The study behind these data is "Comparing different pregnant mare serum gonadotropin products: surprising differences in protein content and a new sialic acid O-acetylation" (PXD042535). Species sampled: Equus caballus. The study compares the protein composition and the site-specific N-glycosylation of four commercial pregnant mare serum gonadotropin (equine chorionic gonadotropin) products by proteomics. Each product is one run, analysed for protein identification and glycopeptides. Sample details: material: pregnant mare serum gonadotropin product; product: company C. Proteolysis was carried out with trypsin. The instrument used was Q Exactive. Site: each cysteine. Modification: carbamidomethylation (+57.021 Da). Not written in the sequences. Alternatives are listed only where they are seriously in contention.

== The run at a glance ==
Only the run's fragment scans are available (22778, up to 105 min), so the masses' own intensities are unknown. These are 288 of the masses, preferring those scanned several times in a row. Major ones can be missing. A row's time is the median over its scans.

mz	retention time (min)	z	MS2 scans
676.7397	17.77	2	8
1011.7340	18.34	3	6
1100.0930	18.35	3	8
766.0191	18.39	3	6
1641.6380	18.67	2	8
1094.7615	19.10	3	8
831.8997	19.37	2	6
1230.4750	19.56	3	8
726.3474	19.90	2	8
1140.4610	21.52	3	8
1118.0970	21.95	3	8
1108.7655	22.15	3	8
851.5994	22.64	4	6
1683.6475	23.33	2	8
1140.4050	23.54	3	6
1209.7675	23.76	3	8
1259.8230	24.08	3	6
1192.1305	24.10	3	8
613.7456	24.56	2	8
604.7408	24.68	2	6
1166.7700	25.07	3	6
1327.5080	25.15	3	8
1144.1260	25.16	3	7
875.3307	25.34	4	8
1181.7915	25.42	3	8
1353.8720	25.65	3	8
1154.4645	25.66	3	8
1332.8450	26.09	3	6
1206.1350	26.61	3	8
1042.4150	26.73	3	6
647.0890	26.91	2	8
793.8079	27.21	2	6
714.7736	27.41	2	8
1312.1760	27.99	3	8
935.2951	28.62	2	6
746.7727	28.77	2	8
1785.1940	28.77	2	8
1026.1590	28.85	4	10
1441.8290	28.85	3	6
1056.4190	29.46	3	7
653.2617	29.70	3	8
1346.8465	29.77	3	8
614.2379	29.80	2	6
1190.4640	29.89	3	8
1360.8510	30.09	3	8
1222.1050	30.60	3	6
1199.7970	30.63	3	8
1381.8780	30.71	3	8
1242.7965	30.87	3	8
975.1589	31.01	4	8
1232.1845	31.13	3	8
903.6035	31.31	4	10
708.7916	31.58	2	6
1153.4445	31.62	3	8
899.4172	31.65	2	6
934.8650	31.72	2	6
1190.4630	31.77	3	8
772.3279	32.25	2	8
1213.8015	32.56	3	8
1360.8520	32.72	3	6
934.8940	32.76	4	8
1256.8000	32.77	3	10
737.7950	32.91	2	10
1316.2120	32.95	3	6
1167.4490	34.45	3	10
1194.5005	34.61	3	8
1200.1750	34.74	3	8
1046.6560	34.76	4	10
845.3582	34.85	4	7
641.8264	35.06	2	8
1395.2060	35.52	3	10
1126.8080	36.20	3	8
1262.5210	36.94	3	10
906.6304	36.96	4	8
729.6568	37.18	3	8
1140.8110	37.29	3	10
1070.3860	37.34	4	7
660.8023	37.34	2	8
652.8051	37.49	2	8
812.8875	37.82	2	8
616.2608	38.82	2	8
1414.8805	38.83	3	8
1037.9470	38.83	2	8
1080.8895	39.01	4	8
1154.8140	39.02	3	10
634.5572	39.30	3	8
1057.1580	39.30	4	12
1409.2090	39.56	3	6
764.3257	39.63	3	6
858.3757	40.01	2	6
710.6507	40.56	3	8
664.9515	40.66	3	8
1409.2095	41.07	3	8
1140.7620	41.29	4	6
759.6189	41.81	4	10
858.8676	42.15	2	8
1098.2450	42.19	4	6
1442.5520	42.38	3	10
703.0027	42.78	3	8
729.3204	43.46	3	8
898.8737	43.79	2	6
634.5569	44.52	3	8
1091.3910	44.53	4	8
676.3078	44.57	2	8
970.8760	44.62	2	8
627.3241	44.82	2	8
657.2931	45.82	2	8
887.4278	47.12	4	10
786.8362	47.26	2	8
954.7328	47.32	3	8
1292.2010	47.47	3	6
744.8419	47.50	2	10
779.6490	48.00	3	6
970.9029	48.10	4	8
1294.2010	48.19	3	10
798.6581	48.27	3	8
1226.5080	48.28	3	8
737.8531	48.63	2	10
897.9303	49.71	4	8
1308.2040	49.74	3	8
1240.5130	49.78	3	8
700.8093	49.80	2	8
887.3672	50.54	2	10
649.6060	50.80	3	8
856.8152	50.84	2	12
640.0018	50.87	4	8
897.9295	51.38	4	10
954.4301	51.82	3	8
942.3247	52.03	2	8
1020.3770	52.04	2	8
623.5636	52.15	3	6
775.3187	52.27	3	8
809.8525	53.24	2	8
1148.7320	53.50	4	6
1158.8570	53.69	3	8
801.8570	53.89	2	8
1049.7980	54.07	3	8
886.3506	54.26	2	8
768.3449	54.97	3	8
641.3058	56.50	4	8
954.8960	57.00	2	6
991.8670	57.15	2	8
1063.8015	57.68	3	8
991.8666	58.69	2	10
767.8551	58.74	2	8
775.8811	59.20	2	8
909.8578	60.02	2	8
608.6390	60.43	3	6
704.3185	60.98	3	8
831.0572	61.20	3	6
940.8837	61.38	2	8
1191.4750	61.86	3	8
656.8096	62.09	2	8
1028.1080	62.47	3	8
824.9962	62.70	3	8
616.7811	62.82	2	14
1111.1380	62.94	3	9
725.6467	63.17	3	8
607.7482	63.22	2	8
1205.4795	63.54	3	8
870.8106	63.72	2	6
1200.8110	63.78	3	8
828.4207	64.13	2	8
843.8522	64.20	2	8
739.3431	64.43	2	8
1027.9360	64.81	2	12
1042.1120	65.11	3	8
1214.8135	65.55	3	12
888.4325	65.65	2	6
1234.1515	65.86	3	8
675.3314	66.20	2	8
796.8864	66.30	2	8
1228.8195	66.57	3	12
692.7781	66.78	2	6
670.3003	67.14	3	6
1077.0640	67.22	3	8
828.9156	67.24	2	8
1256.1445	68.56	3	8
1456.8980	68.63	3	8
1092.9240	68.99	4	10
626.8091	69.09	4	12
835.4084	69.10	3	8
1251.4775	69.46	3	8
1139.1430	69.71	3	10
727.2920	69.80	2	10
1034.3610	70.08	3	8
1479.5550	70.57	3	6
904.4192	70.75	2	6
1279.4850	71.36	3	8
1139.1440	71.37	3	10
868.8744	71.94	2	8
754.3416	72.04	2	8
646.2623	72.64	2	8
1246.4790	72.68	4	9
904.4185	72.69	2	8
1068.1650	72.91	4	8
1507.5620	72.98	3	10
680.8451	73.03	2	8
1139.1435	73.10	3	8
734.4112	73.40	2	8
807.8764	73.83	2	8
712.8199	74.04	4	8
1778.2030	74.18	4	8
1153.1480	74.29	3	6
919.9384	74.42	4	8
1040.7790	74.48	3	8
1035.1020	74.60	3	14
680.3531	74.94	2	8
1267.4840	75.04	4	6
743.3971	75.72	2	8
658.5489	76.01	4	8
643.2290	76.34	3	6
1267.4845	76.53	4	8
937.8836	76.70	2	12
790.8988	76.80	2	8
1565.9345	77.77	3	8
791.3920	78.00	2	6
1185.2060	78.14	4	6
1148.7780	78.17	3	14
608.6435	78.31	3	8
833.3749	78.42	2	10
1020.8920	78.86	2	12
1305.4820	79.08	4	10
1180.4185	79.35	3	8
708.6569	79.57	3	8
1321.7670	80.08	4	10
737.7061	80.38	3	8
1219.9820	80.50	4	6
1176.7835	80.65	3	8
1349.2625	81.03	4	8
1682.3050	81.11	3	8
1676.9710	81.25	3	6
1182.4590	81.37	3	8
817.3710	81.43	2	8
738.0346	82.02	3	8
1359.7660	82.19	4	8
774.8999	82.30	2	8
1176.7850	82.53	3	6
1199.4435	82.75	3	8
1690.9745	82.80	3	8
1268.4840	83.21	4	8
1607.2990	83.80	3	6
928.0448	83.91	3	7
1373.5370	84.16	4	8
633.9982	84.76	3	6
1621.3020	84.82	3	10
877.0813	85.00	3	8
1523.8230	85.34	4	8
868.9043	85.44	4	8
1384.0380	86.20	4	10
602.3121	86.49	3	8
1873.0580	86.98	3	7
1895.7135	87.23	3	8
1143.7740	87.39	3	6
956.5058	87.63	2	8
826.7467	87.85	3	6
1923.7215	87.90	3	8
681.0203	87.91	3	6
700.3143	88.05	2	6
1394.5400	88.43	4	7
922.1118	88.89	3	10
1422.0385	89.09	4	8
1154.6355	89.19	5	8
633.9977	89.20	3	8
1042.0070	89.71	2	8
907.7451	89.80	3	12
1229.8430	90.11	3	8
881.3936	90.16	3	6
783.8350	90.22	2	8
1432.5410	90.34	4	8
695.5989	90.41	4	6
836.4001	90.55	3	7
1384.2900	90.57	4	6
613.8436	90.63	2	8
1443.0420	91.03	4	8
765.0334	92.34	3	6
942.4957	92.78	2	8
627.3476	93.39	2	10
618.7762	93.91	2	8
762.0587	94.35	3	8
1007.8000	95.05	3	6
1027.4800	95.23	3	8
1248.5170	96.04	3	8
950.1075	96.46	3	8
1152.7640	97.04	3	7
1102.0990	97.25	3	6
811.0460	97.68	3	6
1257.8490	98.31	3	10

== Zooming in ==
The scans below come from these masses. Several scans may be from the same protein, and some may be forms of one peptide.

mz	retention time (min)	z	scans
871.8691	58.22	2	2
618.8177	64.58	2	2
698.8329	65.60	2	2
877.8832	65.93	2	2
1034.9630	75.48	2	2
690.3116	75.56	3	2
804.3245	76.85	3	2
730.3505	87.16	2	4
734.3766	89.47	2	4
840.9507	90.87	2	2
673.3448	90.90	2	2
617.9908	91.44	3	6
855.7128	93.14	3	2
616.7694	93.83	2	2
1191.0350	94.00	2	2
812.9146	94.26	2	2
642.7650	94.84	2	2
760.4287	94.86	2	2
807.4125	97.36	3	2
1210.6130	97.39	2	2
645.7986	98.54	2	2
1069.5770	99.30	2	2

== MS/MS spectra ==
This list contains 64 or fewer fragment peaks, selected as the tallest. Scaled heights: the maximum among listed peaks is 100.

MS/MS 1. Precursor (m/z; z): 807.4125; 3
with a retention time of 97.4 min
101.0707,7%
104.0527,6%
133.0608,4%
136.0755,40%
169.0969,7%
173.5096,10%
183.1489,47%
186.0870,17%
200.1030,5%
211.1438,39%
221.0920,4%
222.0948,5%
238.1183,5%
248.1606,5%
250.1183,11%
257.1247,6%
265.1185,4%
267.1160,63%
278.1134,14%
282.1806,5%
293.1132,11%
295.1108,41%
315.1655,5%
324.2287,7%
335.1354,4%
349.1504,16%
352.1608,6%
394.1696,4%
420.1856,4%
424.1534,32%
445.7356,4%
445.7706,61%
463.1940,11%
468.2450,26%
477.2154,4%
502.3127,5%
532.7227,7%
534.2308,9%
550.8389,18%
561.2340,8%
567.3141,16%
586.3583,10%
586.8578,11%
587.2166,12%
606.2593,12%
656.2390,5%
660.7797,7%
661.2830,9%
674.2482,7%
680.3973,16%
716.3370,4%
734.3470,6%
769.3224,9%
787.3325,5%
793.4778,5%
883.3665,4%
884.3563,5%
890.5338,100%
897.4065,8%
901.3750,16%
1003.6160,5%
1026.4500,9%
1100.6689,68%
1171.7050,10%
Potential peptides:
1. MYEYSINYGQAPLPLLVGYTK (prob. 0.99)
Source protein: Vitamin D-binding protein (GC, F6T0P6)
Ion assignments: 101.0707 imm(Q), 104.0527 imm(M), 136.0755 imm(Y), 169.0969 internal AP, 183.1489 internal PL-CO, 186.0870 internal GQ, 200.1030 internal QA, 211.1438 internal PL, 221.0920 internal YG, 248.1606 y2, 250.1183 internal NY-CO, 257.1247 internal GQA, 265.1185 internal YT, 267.1160 a2, 278.1134 internal NY, 282.1806 internal APL, 293.1132 internal YE, 295.1108 b2, 315.1655 internal SIN, 324.2287 internal LPL, 335.1354 internal NYG, 349.1504 internal YGQ, 420.1856 internal YGQA, 424.1534 b3, 445.7706 y8²⁺, 463.1940 internal NYGQ, 468.2450 y4, 502.3127 y9²⁺, 550.8389 y10²⁺, 567.3141 y5, 586.3583 y11²⁺, 586.8578 y11²⁺+i, 587.2166 b4, 656.2390 b5-H2O, 674.2482 b5, 680.3973 y6, 769.3224 b6-H2O, 787.3325 b6, 793.4778 y7, 883.3665 b7-H2O, 884.3563 b7-NH3, 890.5338 y8, 901.3750 b7, 1003.6160 y9, 1100.6689 y10, 1171.7050 y11

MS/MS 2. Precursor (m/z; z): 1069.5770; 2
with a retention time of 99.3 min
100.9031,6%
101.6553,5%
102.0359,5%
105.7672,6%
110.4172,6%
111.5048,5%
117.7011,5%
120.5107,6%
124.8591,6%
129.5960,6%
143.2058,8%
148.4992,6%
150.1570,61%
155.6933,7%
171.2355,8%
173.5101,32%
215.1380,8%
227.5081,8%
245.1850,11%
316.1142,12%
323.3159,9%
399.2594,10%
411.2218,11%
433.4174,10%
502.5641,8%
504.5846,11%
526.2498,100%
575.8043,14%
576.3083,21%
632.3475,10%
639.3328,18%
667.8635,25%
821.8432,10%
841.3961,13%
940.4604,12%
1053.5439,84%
Potential peptides:
1. VPTADLEDVLPLAEDITTIL (prob. 0.60)
Source protein: Vitamin D-binding protein (GC, F6T0P6), if the peptide is right
Ion assignments: 245.1850 y2, 316.1142 internal AED, 411.2218 internal PLAE, 526.2498 internal PLAED, 639.3328 internal PLAEDI, 841.3961 b8, 940.4604 b9, 1053.5439 b10

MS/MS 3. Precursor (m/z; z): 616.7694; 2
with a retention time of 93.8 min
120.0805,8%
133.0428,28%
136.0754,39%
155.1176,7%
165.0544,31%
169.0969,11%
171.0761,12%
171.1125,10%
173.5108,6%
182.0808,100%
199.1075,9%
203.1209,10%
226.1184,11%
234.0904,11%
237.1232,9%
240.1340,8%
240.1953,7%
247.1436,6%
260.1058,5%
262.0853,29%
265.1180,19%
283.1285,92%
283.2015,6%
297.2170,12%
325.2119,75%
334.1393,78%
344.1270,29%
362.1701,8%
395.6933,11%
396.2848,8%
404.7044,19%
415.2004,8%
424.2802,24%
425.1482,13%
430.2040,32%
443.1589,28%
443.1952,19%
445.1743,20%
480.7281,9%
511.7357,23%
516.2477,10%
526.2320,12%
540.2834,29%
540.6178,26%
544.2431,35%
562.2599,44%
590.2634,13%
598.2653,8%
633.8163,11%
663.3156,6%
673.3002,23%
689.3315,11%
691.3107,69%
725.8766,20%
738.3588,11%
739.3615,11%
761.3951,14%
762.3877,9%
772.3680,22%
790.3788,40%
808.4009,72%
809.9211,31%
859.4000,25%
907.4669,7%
Potential peptides:
1. TPMDVFVCTY (prob. 0.99)
Source protein: Vitamin D-binding protein (GC, F6T0P6)
Ion assignments: 120.0805 imm(F), 133.0428 imm(C(cam)), 136.0754 imm(Y), 171.1125 a2, 182.0808 y1, 199.1075 b2, 265.1180 y2-H2O, 283.1285 y2, 344.1270 internal PMD, 362.1701 internal DVF, 425.1482 y3-H2O, 443.1589 y3, 443.1952 internal PMDV, 445.1743 b4, 516.2477 a5, 526.2320 b5-H2O, 544.2431 b5, 590.2634 internal PMDVF, 663.3156 a6, 673.3002 b6-H2O, 689.3315 internal PMDVFV, 691.3107 b6, 762.3877 a7, 772.3680 b7-H2O, 790.3788 b7

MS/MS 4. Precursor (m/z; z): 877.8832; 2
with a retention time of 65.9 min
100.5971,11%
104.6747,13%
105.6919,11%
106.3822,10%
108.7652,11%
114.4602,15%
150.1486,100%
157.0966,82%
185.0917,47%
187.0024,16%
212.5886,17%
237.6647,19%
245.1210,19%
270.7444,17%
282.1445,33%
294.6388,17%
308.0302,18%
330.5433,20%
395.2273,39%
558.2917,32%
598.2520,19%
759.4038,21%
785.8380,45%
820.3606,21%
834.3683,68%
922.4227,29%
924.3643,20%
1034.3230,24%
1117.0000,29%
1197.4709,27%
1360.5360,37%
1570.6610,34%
Potential peptides:
1. SPPLYCDSEIDAEMK (prob. 0.90)
Source protein: Vitamin D-binding protein (GC, F6T0P6)
Ion assignments: 157.0966 a2, 185.0917 b2, 282.1445 b3, 395.2273 b4, 558.2917 b5, 785.8380 y13²⁺, 834.3683 y14²⁺, 922.4227 y8, 1197.4709 y10, 1360.5360 y11, 1570.6610 y13

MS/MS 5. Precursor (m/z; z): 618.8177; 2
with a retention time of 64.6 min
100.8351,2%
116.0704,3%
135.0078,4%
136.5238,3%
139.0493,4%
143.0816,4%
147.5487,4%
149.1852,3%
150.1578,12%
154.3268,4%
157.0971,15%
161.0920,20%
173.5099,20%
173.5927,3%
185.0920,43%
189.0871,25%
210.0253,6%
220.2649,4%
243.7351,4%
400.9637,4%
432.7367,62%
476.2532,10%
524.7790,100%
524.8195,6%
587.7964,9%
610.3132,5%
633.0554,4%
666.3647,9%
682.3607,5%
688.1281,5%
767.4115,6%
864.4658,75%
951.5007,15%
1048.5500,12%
Potential peptides:
1. TSPSPTVCFLK (prob. 0.99)
Source protein: Vitamin D-binding protein (GC, F6T0P6)
Ion assignments: 157.0971 internal SP-CO, 161.0920 a2, 185.0920 internal SP, 189.0871 b2, 432.7367 y7²⁺, 476.2532 y8²⁺, 524.7790 y9²⁺, 666.3647 y5, 767.4115 y6, 864.4658 y7, 951.5007 y8, 1048.5500 y9

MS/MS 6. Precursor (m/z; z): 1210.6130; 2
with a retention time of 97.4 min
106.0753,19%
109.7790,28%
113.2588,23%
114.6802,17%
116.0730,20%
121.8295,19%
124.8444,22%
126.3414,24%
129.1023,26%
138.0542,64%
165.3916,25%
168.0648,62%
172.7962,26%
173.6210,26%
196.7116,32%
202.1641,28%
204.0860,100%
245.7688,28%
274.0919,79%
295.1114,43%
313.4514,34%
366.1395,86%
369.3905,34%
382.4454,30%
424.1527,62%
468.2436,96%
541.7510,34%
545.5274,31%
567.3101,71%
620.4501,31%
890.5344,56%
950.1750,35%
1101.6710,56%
Same neutral mass as scan 1, in a different charge state and at about the same time. The peaks in common include scan 1's b2, b3, y4, y5 and y8.
Potential peptides:
1. MYEYSINYGQAPLPLLVGYTK (prob. 0.90)
Source protein: Vitamin D-binding protein (GC, F6T0P6)
Ion assignments: 129.1023 y1-H2O, 295.1114 b2, 424.1527 b3, 468.2436 y4, 567.3101 y5, 890.5344 y8

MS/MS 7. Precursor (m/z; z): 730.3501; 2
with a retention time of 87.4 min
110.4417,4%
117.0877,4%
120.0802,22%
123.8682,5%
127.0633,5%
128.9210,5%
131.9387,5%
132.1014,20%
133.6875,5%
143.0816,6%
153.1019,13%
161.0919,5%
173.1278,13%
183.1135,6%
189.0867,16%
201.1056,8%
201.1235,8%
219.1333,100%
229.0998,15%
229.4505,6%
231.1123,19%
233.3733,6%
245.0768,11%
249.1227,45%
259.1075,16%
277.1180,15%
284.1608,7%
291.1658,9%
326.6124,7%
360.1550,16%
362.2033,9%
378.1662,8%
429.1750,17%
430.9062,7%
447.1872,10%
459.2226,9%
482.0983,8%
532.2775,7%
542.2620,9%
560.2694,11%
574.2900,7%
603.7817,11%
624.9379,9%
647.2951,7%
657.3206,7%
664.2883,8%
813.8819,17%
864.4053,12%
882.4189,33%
Potential peptides:
1. EFTSLGKDDFTSL (prob. 0.90)
Source protein: Vitamin D-binding protein (GC, F6T0P6)
Ion assignments: 120.0802 imm(F), 132.1014 y1, 161.0919 internal TS-CO, 189.0867 internal TS, 201.1235 y2-H2O, 219.1333 y2, 249.1227 a2, 259.1075 b2-H2O, 277.1180 b2, 360.1550 b3-H2O, 378.1662 b3, 447.1872 b4-H2O, 560.2694 b5-H2O, 657.3206 y12-NH3²⁺, 864.4053 y8-H2O, 882.4189 y8

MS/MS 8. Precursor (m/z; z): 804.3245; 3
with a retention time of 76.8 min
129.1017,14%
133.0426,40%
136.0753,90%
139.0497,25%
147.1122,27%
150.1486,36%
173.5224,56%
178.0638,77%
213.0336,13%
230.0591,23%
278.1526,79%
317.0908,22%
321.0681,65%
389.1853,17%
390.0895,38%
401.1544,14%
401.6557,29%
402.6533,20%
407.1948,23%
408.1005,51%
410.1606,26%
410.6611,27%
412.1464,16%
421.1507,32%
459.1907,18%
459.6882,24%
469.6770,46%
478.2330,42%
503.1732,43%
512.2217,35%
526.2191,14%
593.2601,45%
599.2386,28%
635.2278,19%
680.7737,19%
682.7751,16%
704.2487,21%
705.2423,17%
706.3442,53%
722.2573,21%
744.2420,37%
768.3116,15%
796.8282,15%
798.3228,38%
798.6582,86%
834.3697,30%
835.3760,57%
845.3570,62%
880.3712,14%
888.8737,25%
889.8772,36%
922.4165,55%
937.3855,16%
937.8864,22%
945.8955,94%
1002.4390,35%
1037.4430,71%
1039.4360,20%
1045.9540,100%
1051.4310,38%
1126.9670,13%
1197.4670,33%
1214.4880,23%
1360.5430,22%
Potential peptides: no reliable match

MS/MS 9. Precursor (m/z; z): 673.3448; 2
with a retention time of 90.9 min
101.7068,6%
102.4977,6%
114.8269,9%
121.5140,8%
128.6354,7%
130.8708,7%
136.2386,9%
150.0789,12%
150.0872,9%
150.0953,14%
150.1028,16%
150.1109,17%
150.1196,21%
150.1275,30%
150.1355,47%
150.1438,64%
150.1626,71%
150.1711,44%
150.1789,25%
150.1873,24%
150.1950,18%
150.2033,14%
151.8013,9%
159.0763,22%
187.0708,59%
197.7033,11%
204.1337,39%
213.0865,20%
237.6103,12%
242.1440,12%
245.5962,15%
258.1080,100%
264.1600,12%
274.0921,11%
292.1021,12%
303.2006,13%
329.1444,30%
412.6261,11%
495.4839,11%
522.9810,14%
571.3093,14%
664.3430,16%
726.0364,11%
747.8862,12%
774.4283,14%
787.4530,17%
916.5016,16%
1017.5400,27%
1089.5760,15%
Potential peptides:
1. DAAATELEELVGK (prob. 0.99)
Source protein: Vitamin D-binding protein (GC, F6T0P6)
Ion assignments: 159.0763 a2, 187.0708 b2, 204.1337 y2, 258.1080 b3, 303.2006 y3, 329.1444 b4, 571.3093 y11-H2O²⁺, 664.3430 parent-H2O²⁺, 787.4530 y7, 916.5016 y8, 1017.5400 y9

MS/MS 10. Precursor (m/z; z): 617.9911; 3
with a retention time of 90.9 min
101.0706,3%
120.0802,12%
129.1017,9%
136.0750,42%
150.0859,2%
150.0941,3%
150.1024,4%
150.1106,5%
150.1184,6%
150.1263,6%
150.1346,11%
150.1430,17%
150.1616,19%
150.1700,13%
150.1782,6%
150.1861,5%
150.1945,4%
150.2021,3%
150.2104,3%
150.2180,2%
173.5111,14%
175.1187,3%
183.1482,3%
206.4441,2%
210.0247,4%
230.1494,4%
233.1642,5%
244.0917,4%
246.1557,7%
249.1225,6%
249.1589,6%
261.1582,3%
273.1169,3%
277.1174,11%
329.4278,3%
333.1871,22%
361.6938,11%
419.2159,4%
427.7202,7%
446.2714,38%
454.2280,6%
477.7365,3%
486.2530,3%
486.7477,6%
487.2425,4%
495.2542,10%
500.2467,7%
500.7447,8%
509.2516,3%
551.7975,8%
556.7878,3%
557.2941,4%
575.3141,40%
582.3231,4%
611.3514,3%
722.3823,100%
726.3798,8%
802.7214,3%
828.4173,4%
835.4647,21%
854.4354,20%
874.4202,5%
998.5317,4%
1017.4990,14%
Potential peptides:
1. GNTKPIDQYIFELSAR (prob. 0.99)
Source protein: Vitamin D-binding protein (GC, F6T0P6)
Ion assignments: 101.0706 imm(Q), 120.0802 imm(F), 136.0750 imm(Y), 175.1187 y1, 230.1494 internal TK, 233.1642 internal IF-CO, 244.0917 internal DQ, 246.1557 y2, 249.1225 internal FE-CO, 261.1582 internal IF, 273.1169 b3, 277.1174 internal FE, 333.1871 y3, 361.6938 y6²⁺, 427.7202 b8²⁺, 446.2714 y4, 454.2280 internal PIDQ, 500.2467 b9-H2O²⁺, 500.7447 b9-NH3²⁺, 509.2516 b9²⁺, 556.7878 b10-H2O²⁺, 557.2941 b10-H2O²⁺+i, 575.3141 y5, 611.3514 b6, 722.3823 y6, 726.3798 b7, 835.4647 y7, 854.4354 b8, 998.5317 y8, 1017.4990 b9

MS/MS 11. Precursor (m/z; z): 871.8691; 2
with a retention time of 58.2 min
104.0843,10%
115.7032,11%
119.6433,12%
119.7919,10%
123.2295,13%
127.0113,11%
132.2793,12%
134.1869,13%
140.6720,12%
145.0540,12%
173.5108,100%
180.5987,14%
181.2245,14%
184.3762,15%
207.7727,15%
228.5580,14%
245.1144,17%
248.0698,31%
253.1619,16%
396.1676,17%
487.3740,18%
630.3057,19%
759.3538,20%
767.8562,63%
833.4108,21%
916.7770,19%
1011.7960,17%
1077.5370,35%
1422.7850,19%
Potential peptides:
1. SCESDSPFPVHPGTPE (prob. 0.85)
Source protein: Vitamin D-binding protein (GC, F6T0P6)
Ion assignments: 245.1144 y2, 248.0698 b2, 833.4108 y8, 1077.5370 y10

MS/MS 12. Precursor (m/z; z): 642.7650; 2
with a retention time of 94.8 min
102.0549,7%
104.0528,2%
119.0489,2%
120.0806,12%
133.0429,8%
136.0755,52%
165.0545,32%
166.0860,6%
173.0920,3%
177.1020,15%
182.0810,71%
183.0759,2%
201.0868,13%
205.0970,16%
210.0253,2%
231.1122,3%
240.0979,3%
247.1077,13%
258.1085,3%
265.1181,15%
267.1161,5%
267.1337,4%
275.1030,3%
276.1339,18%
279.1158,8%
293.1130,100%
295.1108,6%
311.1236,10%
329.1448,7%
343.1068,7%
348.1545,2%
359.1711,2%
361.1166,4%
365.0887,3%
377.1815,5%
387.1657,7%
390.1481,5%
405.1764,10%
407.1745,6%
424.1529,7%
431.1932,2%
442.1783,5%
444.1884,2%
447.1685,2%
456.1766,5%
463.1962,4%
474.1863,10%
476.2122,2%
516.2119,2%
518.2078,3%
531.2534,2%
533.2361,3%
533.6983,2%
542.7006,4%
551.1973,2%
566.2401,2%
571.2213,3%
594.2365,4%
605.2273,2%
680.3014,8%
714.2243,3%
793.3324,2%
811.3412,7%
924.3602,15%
Potential peptides:
1. GFAEQFMYEY (prob. 0.99)
Source protein: Vitamin D-binding protein (GC, F6T0P6)
Ion assignments: 102.0549 imm(E), 104.0528 imm(M), 120.0806 imm(F), 136.0755 imm(Y), 173.0920 internal AE-CO, 177.1020 a2, 182.0810 y1, 183.0759 internal AE-H2O, 201.0868 internal AE, 205.0970 b2, 240.0979 internal EQ-H2O, 258.1085 internal EQ, 267.1161 internal MY-CO, 276.1339 b3, 279.1158 internal FM, 293.1130 y2-H2O, 295.1108 internal MY, 311.1236 y2, 329.1448 internal AEQ, 348.1545 internal FAE, 377.1815 a4, 387.1657 b4-H2O, 405.1764 b4, 407.1745 internal QFM, 424.1529 internal MYE, 442.1783 internal FMY, 456.1766 y3-H2O, 474.1863 y3, 476.2122 internal FAEQ, 516.2119 b5-NH3, 533.2361 b5, 571.2213 internal FMYE, 605.2273 y4, 680.3014 b6, 793.3324 b7-H2O, 811.3412 b7

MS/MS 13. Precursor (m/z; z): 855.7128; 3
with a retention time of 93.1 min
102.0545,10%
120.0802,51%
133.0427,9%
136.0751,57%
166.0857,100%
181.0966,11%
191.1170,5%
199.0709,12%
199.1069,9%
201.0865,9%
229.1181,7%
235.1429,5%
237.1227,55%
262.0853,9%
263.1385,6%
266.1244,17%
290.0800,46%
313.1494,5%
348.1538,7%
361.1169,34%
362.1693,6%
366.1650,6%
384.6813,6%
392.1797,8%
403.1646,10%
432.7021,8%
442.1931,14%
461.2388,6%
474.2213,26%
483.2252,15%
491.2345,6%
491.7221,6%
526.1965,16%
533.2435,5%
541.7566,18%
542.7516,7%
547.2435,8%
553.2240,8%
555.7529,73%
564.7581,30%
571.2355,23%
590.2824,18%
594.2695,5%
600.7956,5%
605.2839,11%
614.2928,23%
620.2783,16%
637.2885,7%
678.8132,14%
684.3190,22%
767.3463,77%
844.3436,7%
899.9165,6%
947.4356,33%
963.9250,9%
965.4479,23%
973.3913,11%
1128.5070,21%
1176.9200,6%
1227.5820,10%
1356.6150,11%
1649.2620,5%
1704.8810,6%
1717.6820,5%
Potential peptides:
1. HQPQEFPTYVEPTNEEICEAF (prob. 0.99)
Source protein: Vitamin D-binding protein (GC, F6T0P6)
Ion assignments: 102.0545 imm(E), 120.0802 imm(F), 133.0427 imm(C(cam)), 136.0751 imm(Y), 166.0857 y1, 181.0966 internal PT-H2O, 199.1069 internal PT, 201.0865 internal EA, 229.1181 internal VE, 235.1429 internal YV-CO, 237.1227 y2, 262.0853 internal CE-CO, 263.1385 internal YV, 266.1244 b2, 290.0800 internal CE, 313.1494 internal PTN, 348.1538 y3-H2O, 361.1169 internal CEA, 362.1693 internal PTY, 366.1650 y3, 392.1797 internal YVE, 403.1646 internal EIC, 432.7021 b7²⁺, 442.1931 internal EPTN, 461.2388 internal PTYV, 474.2213 b8-H2O²⁺, 483.2252 b8²⁺, 491.2345 b4, 526.1965 y4, 555.7529 b9-H2O²⁺, 564.7581 b9²⁺, 571.2355 internal PTNEE, 590.2824 internal PTYVE, 605.2839 b10-H2O²⁺, 614.2928 b10²⁺, 620.2783 b5, 678.8132 b11²⁺, 684.3190 internal PTNEEI, 767.3463 b6, 947.4356 b8-H2O, 963.9250 b16²⁺, 965.4479 b8, 1128.5070 b9, 1227.5820 b10, 1356.6150 b11

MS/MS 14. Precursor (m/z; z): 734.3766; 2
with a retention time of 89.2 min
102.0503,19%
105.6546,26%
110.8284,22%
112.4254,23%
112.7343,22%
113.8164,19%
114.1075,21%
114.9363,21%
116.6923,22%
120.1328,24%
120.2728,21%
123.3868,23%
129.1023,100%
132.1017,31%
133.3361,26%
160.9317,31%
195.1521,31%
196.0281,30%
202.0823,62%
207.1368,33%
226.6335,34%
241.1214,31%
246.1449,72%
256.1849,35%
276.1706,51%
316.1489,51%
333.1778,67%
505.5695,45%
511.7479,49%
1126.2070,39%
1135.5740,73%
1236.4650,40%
Potential peptides:
1. KFPSGTFEQISNL (prob. 0.90)
Source protein: Vitamin D-binding protein (GC, F6T0P6)
Ion assignments: 132.1017 y1, 246.1449 y2, 276.1706 b2, 316.1489 y3-NH3, 333.1778 y3, 511.7479 b9²⁺, 1135.5740 b10

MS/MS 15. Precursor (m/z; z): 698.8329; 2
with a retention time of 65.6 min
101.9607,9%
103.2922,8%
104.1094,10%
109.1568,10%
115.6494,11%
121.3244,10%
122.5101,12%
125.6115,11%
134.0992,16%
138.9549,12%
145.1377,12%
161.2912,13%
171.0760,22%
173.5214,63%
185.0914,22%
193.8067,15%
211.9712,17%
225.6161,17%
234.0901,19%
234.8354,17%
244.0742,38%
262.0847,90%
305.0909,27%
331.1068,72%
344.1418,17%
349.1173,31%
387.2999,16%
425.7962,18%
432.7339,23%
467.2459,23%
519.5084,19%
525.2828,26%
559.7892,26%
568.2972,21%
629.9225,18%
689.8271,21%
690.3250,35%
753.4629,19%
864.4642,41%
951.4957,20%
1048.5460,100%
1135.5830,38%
Against scan 5, the neutral mass is about 160.03 Da heavier. Recurring here: scan 5's y7, y7²⁺, y8 and y9. Shifted by that mass: that scan's b2 to 349.1173 (b3 here).
Potential peptides:
1. CTSPSPTVCFLK (prob. 0.80)
Source protein: Vitamin D-binding protein (GC, F6T0P6), if the peptide is right
Ion assignments: 185.0914 internal SP, 234.0901 a2, 244.0742 b2-H2O, 262.0847 b2, 331.1068 b3-H2O, 349.1173 b3, 432.7339 y7²⁺, 467.2459 y8-H2O²⁺, 559.7892 y10-NH3²⁺, 568.2972 y10²⁺, 689.8271 parent-H2O²⁺, 690.3250 parent-NH3²⁺, 864.4642 y7, 951.4957 y8, 1048.5460 y9, 1135.5830 y10

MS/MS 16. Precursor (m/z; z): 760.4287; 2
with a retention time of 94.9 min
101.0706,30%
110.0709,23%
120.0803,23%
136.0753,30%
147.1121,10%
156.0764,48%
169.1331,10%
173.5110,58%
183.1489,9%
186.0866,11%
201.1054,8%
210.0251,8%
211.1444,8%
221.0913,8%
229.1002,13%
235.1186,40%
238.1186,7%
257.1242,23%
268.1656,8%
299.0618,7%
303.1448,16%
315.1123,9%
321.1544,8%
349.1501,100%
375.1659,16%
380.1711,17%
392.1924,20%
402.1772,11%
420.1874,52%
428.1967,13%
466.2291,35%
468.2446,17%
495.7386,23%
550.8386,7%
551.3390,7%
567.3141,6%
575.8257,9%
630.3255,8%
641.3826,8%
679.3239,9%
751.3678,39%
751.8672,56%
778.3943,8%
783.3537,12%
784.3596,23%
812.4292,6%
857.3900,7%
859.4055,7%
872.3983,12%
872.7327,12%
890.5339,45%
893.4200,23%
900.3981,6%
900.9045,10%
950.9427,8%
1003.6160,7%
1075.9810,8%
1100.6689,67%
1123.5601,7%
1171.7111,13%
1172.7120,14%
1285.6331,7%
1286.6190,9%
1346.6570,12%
Compared with scan 6, the neutral mass is about 900.37 Da lighter. Recurring here: that scan's y4, y5 and y8.
Potential peptides:
1. YGQAPLPLLVGYTK (prob. 0.99)
Source protein: Vitamin D-binding protein (GC, F6T0P6)
Ion assignments: 101.0706 imm(Q), 136.0753 imm(Y), 147.1121 y1, 221.0913 b2, 257.1242 internal GQA, 321.1544 a3, 349.1501 b3, 392.1924 a4, 402.1772 b4-H2O, 420.1874 b4, 468.2446 y4, 550.8386 y10²⁺, 551.3390 y10²⁺+i, 567.3141 y5, 630.3255 b6, 641.3826 y12-H2O²⁺, 890.5339 y8, 1003.6160 y9, 1100.6689 y10, 1171.7111 y11, 1172.7120 y11+i

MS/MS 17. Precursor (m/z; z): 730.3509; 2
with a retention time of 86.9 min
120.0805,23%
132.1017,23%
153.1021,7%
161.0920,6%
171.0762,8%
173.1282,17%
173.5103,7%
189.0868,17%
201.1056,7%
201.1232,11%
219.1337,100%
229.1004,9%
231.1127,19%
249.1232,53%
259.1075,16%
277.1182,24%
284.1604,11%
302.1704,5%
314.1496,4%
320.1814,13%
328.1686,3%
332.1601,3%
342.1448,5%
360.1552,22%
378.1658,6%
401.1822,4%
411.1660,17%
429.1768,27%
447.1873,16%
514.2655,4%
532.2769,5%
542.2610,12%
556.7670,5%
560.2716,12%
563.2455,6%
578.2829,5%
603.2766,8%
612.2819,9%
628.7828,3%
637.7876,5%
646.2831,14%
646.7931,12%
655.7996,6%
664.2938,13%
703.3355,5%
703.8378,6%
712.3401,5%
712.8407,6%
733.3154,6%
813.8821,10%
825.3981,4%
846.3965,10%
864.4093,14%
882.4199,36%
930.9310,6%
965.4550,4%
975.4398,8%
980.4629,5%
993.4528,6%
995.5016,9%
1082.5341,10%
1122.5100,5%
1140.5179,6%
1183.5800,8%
Same precursor as scan 7 and at about the same time. Recurring here: scan 7's b2, b3, y1, y2 and y8.
Potential peptides:
1. EFTSLGKDDFTSL (prob. 0.99)
Source protein: Vitamin D-binding protein (GC, F6T0P6)
Ion assignments: 120.0805 imm(F), 132.1017 y1, 161.0920 internal TS-CO, 171.0762 internal TS-H2O, 189.0868 internal TS, 201.1232 y2-H2O, 219.1337 y2, 249.1232 a2, 259.1075 b2-H2O, 277.1182 b2, 302.1704 y3-H2O, 320.1814 y3, 360.1552 b3-H2O, 378.1658 b3, 447.1873 b4-H2O, 560.2716 b5-H2O, 578.2829 b5, 612.2819 b11-H2O²⁺, 655.7996 b12-H2O²⁺, 825.3981 y7, 864.4093 y8-H2O, 882.4199 y8, 965.4550 a9, 975.4398 b9-H2O, 993.4528 b9, 995.5016 y9, 1082.5341 y10, 1122.5100 b10-H2O, 1140.5179 b10, 1183.5800 y11

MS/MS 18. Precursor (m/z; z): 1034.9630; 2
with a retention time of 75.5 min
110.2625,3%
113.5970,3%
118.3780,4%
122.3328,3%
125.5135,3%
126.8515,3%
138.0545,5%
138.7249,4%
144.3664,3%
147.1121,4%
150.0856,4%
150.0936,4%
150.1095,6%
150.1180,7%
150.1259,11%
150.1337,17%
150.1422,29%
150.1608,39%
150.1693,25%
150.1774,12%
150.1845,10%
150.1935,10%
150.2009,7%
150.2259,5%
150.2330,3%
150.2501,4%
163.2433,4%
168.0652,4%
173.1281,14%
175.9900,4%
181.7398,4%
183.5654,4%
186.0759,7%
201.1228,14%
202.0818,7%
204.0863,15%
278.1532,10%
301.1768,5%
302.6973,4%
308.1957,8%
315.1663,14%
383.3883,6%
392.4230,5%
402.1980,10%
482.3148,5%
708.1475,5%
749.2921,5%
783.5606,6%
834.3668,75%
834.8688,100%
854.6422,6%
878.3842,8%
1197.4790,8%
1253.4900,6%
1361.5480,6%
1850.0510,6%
Potential peptides:
1. SINSPPLYCDSEIDAEMK (prob. 0.80)
Source protein: Vitamin D-binding protein (GC, F6T0P6), if the peptide is right
Ion assignments: 147.1121 y1, 173.1281 a2, 201.1228 b2, 278.1532 y2, 308.1957 internal PPL, 315.1663 b3, 402.1980 b4, 834.3668 y14²⁺, 834.8688 y14²⁺+i, 1197.4790 y10

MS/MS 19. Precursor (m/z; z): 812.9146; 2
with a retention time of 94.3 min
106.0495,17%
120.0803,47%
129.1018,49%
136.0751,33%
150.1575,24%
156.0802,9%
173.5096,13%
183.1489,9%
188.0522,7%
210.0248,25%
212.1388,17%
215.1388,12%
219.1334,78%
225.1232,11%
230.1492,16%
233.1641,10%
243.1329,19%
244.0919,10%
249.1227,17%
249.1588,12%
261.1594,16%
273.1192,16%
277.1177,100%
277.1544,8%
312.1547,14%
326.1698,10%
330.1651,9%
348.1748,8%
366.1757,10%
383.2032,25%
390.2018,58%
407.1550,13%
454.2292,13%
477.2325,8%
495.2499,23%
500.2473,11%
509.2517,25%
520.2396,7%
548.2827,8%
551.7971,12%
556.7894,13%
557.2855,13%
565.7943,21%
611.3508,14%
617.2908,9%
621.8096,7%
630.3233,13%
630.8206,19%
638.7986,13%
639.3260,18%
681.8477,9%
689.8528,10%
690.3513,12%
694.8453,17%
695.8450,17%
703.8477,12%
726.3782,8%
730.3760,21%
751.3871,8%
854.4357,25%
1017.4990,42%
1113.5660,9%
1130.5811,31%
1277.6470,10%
Relative to scan 10, this peptide measures about 227.14 Da lighter. Recurring here: scan 10's b3, b6, b7, b8, b9 and b9²⁺. Shifted by that mass: scan 10's y3 to 106.0495 (y1 here), y4 to 219.1334 (y2 here), y5 to 348.1748 (y3 here), y6 to 495.2499 (y4 here).
Potential peptides:
1. GNTKPIDQYIFELS (prob. 0.99)
Source protein: Vitamin D-binding protein (GC, F6T0P6)
Ion assignments: 106.0495 y1, 120.0803 imm(F), 136.0751 imm(Y), 212.1388 internal TK-H2O, 215.1388 internal EL-CO, 219.1334 y2, 225.1232 internal EL-H2O, 230.1492 internal TK, 233.1641 internal IF-CO, 243.1329 internal EL, 244.0919 internal DQ, 249.1227 internal FE-CO, 249.1588 internal YI-CO, 261.1594 internal IF, 273.1192 b3, 277.1177 internal FE, 277.1544 internal YI, 326.1698 internal PID, 330.1651 y3-H2O, 348.1748 y3, 383.2032 b4-H2O, 390.2018 internal IFE, 407.1550 internal DQY, 454.2292 internal PIDQ, 477.2325 y4-H2O, 495.2499 y4, 500.2473 b9-H2O²⁺, 509.2517 b9²⁺, 520.2396 internal IDQY, 556.7894 b10-H2O²⁺, 557.2855 b10-NH3²⁺, 565.7943 b10²⁺, 611.3508 b6, 617.2908 internal PIDQY, 630.3233 b11-H2O²⁺, 630.8206 b11-NH3²⁺, 639.3260 b11²⁺, 694.8453 b12-H2O²⁺, 703.8477 b12²⁺, 726.3782 b7, 730.3760 internal PIDQYI, 751.3871 b13-H2O²⁺, 854.4357 b8, 1017.4990 b9, 1113.5660 b10-NH3, 1130.5811 b10, 1277.6470 b11

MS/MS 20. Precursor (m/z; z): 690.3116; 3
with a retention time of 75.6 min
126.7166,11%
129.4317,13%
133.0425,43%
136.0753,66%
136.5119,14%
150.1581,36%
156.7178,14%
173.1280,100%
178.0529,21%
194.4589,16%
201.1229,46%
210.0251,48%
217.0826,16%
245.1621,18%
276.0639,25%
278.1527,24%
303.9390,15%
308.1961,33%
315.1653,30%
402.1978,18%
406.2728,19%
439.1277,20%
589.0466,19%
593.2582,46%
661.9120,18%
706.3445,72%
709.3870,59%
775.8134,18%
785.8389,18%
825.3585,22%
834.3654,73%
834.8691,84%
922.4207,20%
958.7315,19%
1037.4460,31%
Relative to scan 4, the neutral mass is about 314.16 Da heavier. Recurring here: scan 4's y8, y13²⁺ and y14²⁺. Shifted by that mass: scan 4's b4 to 709.3870 (b7 here).
Potential peptides:
1. SINSPPLYCDSEIDAEMK (prob. 0.99)
Source protein: Vitamin D-binding protein (GC, F6T0P6)
Ion assignments: 133.0425 imm(C(cam)), 136.0753 imm(Y), 173.1280 a2, 201.1229 b2, 217.0826 internal SE, 276.0639 internal CD, 278.1527 y2, 308.1961 internal PPL, 315.1653 b3, 402.1978 b4, 439.1277 internal YCD, 593.2582 y5, 706.3445 y6, 709.3870 b7, 785.8389 y13²⁺, 825.3585 y14-H2O²⁺, 834.3654 y14²⁺, 834.8691 y14²⁺+i, 922.4207 y8, 1037.4460 y9

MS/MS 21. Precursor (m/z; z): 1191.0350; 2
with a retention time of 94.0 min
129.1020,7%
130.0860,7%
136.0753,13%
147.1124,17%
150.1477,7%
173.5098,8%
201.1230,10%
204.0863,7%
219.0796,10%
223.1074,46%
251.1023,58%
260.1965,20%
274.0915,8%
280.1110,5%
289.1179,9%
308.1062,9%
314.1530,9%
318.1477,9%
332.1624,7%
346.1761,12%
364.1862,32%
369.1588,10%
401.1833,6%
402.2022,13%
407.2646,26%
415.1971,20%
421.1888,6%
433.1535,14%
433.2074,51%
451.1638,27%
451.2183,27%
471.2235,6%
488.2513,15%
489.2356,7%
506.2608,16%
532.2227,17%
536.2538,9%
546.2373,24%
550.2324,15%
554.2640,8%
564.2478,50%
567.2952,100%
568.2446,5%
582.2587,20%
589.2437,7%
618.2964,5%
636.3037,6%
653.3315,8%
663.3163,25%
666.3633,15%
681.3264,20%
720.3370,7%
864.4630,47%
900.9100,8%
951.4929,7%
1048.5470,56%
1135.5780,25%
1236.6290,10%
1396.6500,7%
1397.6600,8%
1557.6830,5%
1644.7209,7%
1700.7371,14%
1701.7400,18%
Compared with scan 5, the neutral mass is about 1144.43 Da heavier. Shared peaks include that scan's y5, y7, y8 and y9.
Potential peptides:
1. SYLSMVGSCCTSPSPTVCFLK (prob. 0.99)
Source protein: Vitamin D-binding protein (GC, F6T0P6)
Ion assignments: 129.1020 y1-H2O, 130.0860 y1-NH3, 136.0753 imm(Y), 147.1124 y1, 201.1230 internal LS, 219.0796 internal SM, 223.1074 a2, 251.1023 b2, 260.1965 y2, 280.1110 internal CF-CO, 308.1062 internal CF, 314.1530 internal LSM-H2O, 318.1477 internal SMV, 332.1624 internal LSM, 346.1761 b3-H2O, 364.1862 b3, 407.2646 y3, 421.1888 internal CFL, 433.2074 b4-H2O, 451.2183 b4, 554.2640 a5, 564.2478 b5-H2O, 567.2952 y4, 582.2587 b5, 653.3315 a6, 663.3163 b6-H2O, 666.3633 y5, 681.3264 b6, 720.3370 b7-H2O, 864.4630 y7, 951.4929 y8, 1048.5470 y9, 1135.5780 y10, 1236.6290 y11, 1396.6500 y12, 1397.6600 y12+i, 1700.7371 y15, 1701.7400 y15+i

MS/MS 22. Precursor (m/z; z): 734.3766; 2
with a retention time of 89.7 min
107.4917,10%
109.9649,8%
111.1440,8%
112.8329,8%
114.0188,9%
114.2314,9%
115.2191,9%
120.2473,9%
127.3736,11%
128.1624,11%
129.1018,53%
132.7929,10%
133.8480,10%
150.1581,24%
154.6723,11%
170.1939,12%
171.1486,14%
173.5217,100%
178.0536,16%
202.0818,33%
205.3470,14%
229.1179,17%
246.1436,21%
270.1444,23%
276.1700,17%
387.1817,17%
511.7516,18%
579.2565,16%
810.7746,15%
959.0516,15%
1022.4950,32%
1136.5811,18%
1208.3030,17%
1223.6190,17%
The same precursor as scan 14 and at about the same time. The peaks in common include that scan's b2, b9²⁺ and y2.
Potential peptides:
1. KFPSGTFEQISNL (prob. 0.80)
Source protein: Vitamin D-binding protein (GC, F6T0P6), if the peptide is right
Ion assignments: 229.1179 y2-NH3, 246.1436 y2, 276.1700 b2, 511.7516 b9²⁺, 1022.4950 b9

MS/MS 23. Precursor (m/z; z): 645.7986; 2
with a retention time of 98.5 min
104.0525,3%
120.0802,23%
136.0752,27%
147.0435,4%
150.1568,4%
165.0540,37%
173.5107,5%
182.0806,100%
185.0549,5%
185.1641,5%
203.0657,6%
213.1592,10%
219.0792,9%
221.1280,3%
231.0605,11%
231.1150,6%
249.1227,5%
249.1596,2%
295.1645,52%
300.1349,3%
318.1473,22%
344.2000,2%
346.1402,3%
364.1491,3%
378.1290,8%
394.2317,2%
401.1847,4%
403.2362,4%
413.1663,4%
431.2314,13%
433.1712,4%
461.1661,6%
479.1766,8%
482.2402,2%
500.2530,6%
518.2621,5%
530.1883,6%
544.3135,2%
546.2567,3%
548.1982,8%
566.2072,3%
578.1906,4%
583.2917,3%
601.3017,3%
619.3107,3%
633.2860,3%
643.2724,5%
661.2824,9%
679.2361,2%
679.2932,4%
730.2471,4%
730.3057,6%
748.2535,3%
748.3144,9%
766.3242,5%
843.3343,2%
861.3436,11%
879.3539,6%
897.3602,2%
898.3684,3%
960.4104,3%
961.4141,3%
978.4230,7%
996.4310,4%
Potential peptides:
1. DDFTSLSMVLY (prob. 0.99)
Source protein: Vitamin D-binding protein (GC, F6T0P6)
Ion assignments: 104.0525 imm(M), 120.0802 imm(F), 136.0752 imm(Y), 182.0806 y1, 185.1641 internal VL-CO, 203.0657 a2, 213.1592 internal VL, 219.0792 internal SM, 221.1280 internal FT-CO, 231.0605 b2, 231.1150 internal MV, 249.1227 internal FT, 295.1645 y2, 300.1349 internal SMV-H2O, 318.1473 internal SMV, 344.2000 internal MVL, 346.1402 internal DFT-H2O, 364.1491 internal DFT, 378.1290 b3, 394.2317 y3, 431.2314 internal LSMV, 461.1661 b4-H2O, 479.1766 b4, 548.1982 b5-H2O, 566.2072 b5, 661.2824 b6-H2O, 679.2932 b6, 748.3144 b7-H2O, 766.3242 b7, 879.3539 b8-H2O, 897.3602 b8, 978.4230 b9-H2O, 996.4310 b9

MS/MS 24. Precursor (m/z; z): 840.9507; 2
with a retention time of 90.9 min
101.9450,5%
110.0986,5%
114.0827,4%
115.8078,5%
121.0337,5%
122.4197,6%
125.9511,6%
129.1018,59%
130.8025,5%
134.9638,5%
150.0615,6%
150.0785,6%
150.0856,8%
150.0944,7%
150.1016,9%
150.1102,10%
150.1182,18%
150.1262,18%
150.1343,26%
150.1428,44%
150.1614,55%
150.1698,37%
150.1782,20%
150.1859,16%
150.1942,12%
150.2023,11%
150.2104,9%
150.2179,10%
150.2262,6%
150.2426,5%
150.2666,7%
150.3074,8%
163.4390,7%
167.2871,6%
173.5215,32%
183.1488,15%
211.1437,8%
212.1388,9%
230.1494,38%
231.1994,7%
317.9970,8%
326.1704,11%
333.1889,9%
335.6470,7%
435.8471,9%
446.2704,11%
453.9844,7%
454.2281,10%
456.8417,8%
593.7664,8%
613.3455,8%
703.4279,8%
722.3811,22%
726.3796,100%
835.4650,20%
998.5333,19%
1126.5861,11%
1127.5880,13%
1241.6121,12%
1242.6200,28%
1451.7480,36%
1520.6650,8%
Relative to scan 10, the neutral mass is about 171.06 Da lighter. Shared peaks include that scan's y3, y4, y6, y7 and y8.
Potential peptides:
1. TKPIDQYIFELSAR (prob. 0.99)
Source protein: Vitamin D-binding protein (GC, F6T0P6)
Ion assignments: 212.1388 b2-H2O, 230.1494 b2, 326.1704 internal PID, 333.1889 y3, 446.2704 y4, 454.2281 internal PIDQ, 722.3811 y6, 726.3796 y12²⁺, 835.4650 y7, 998.5333 y8, 1126.5861 y9, 1127.5880 y9+i, 1241.6121 y10, 1451.7480 y12

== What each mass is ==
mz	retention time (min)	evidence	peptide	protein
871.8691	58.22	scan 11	SCESDSPFPVHPGTPE	Vitamin D-binding protein (F6T0P6)
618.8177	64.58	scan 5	TSPSPTVCFLK	Vitamin D-binding protein (F6T0P6)
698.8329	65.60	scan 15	CTSPSPTVCFLK (uncertain)	Vitamin D-binding protein (F6T0P6), if the peptide is right
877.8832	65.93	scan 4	SPPLYCDSEIDAEMK	Vitamin D-binding protein (F6T0P6)
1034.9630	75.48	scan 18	SINSPPLYCDSEIDAEMK (uncertain)	Vitamin D-binding protein (F6T0P6), if the peptide is right
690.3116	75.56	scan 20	SINSPPLYCDSEIDAEMK	Vitamin D-binding protein (F6T0P6)
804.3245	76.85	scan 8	unknown	-
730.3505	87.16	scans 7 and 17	EFTSLGKDDFTSL	Vitamin D-binding protein (F6T0P6)
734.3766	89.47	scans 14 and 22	KFPSGTFEQISNL	Vitamin D-binding protein (F6T0P6)
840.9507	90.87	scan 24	TKPIDQYIFELSAR	Vitamin D-binding protein (F6T0P6)
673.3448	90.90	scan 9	DAAATELEELVGK	Vitamin D-binding protein (F6T0P6)
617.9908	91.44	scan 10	GNTKPIDQYIFELSAR	Vitamin D-binding protein (F6T0P6)
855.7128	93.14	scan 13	HQPQEFPTYVEPTNEEICEAF	Vitamin D-binding protein (F6T0P6)
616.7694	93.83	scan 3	TPMDVFVCTY	Vitamin D-binding protein (F6T0P6)
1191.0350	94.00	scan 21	SYLSMVGSCCTSPSPTVCFLK	Vitamin D-binding protein (F6T0P6)
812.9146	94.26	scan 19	GNTKPIDQYIFELS	Vitamin D-binding protein (F6T0P6)
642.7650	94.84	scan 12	GFAEQFMYEY	Vitamin D-binding protein (F6T0P6)
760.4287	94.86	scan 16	YGQAPLPLLVGYTK	Vitamin D-binding protein (F6T0P6)
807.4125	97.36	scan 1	MYEYSINYGQAPLPLLVGYTK	Vitamin D-binding protein (F6T0P6)
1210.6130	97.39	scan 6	MYEYSINYGQAPLPLLVGYTK	Vitamin D-binding protein (F6T0P6)
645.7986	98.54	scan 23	DDFTSLSMVLY	Vitamin D-binding protein (F6T0P6)
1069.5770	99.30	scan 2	VPTADLEDVLPLAEDITTIL (uncertain)	Vitamin D-binding protein (F6T0P6), if the peptide is right

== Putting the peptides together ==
- Scans 1, 3, 4, 5, 6, 7, 9, 10, 11, 12, 13, 14, 16, 17, 19, 20, 21, 23 and 24: 17 peptides of Vitamin D-binding protein (GC, F6T0P6). These scans cover residues 45-62, 65-77, 109-124, 142-162, 168-215, 318-327, 352-367, 446-458 and 468-485 of its 488 residues. Scans 2, 15, 18 and 22 may belong here too.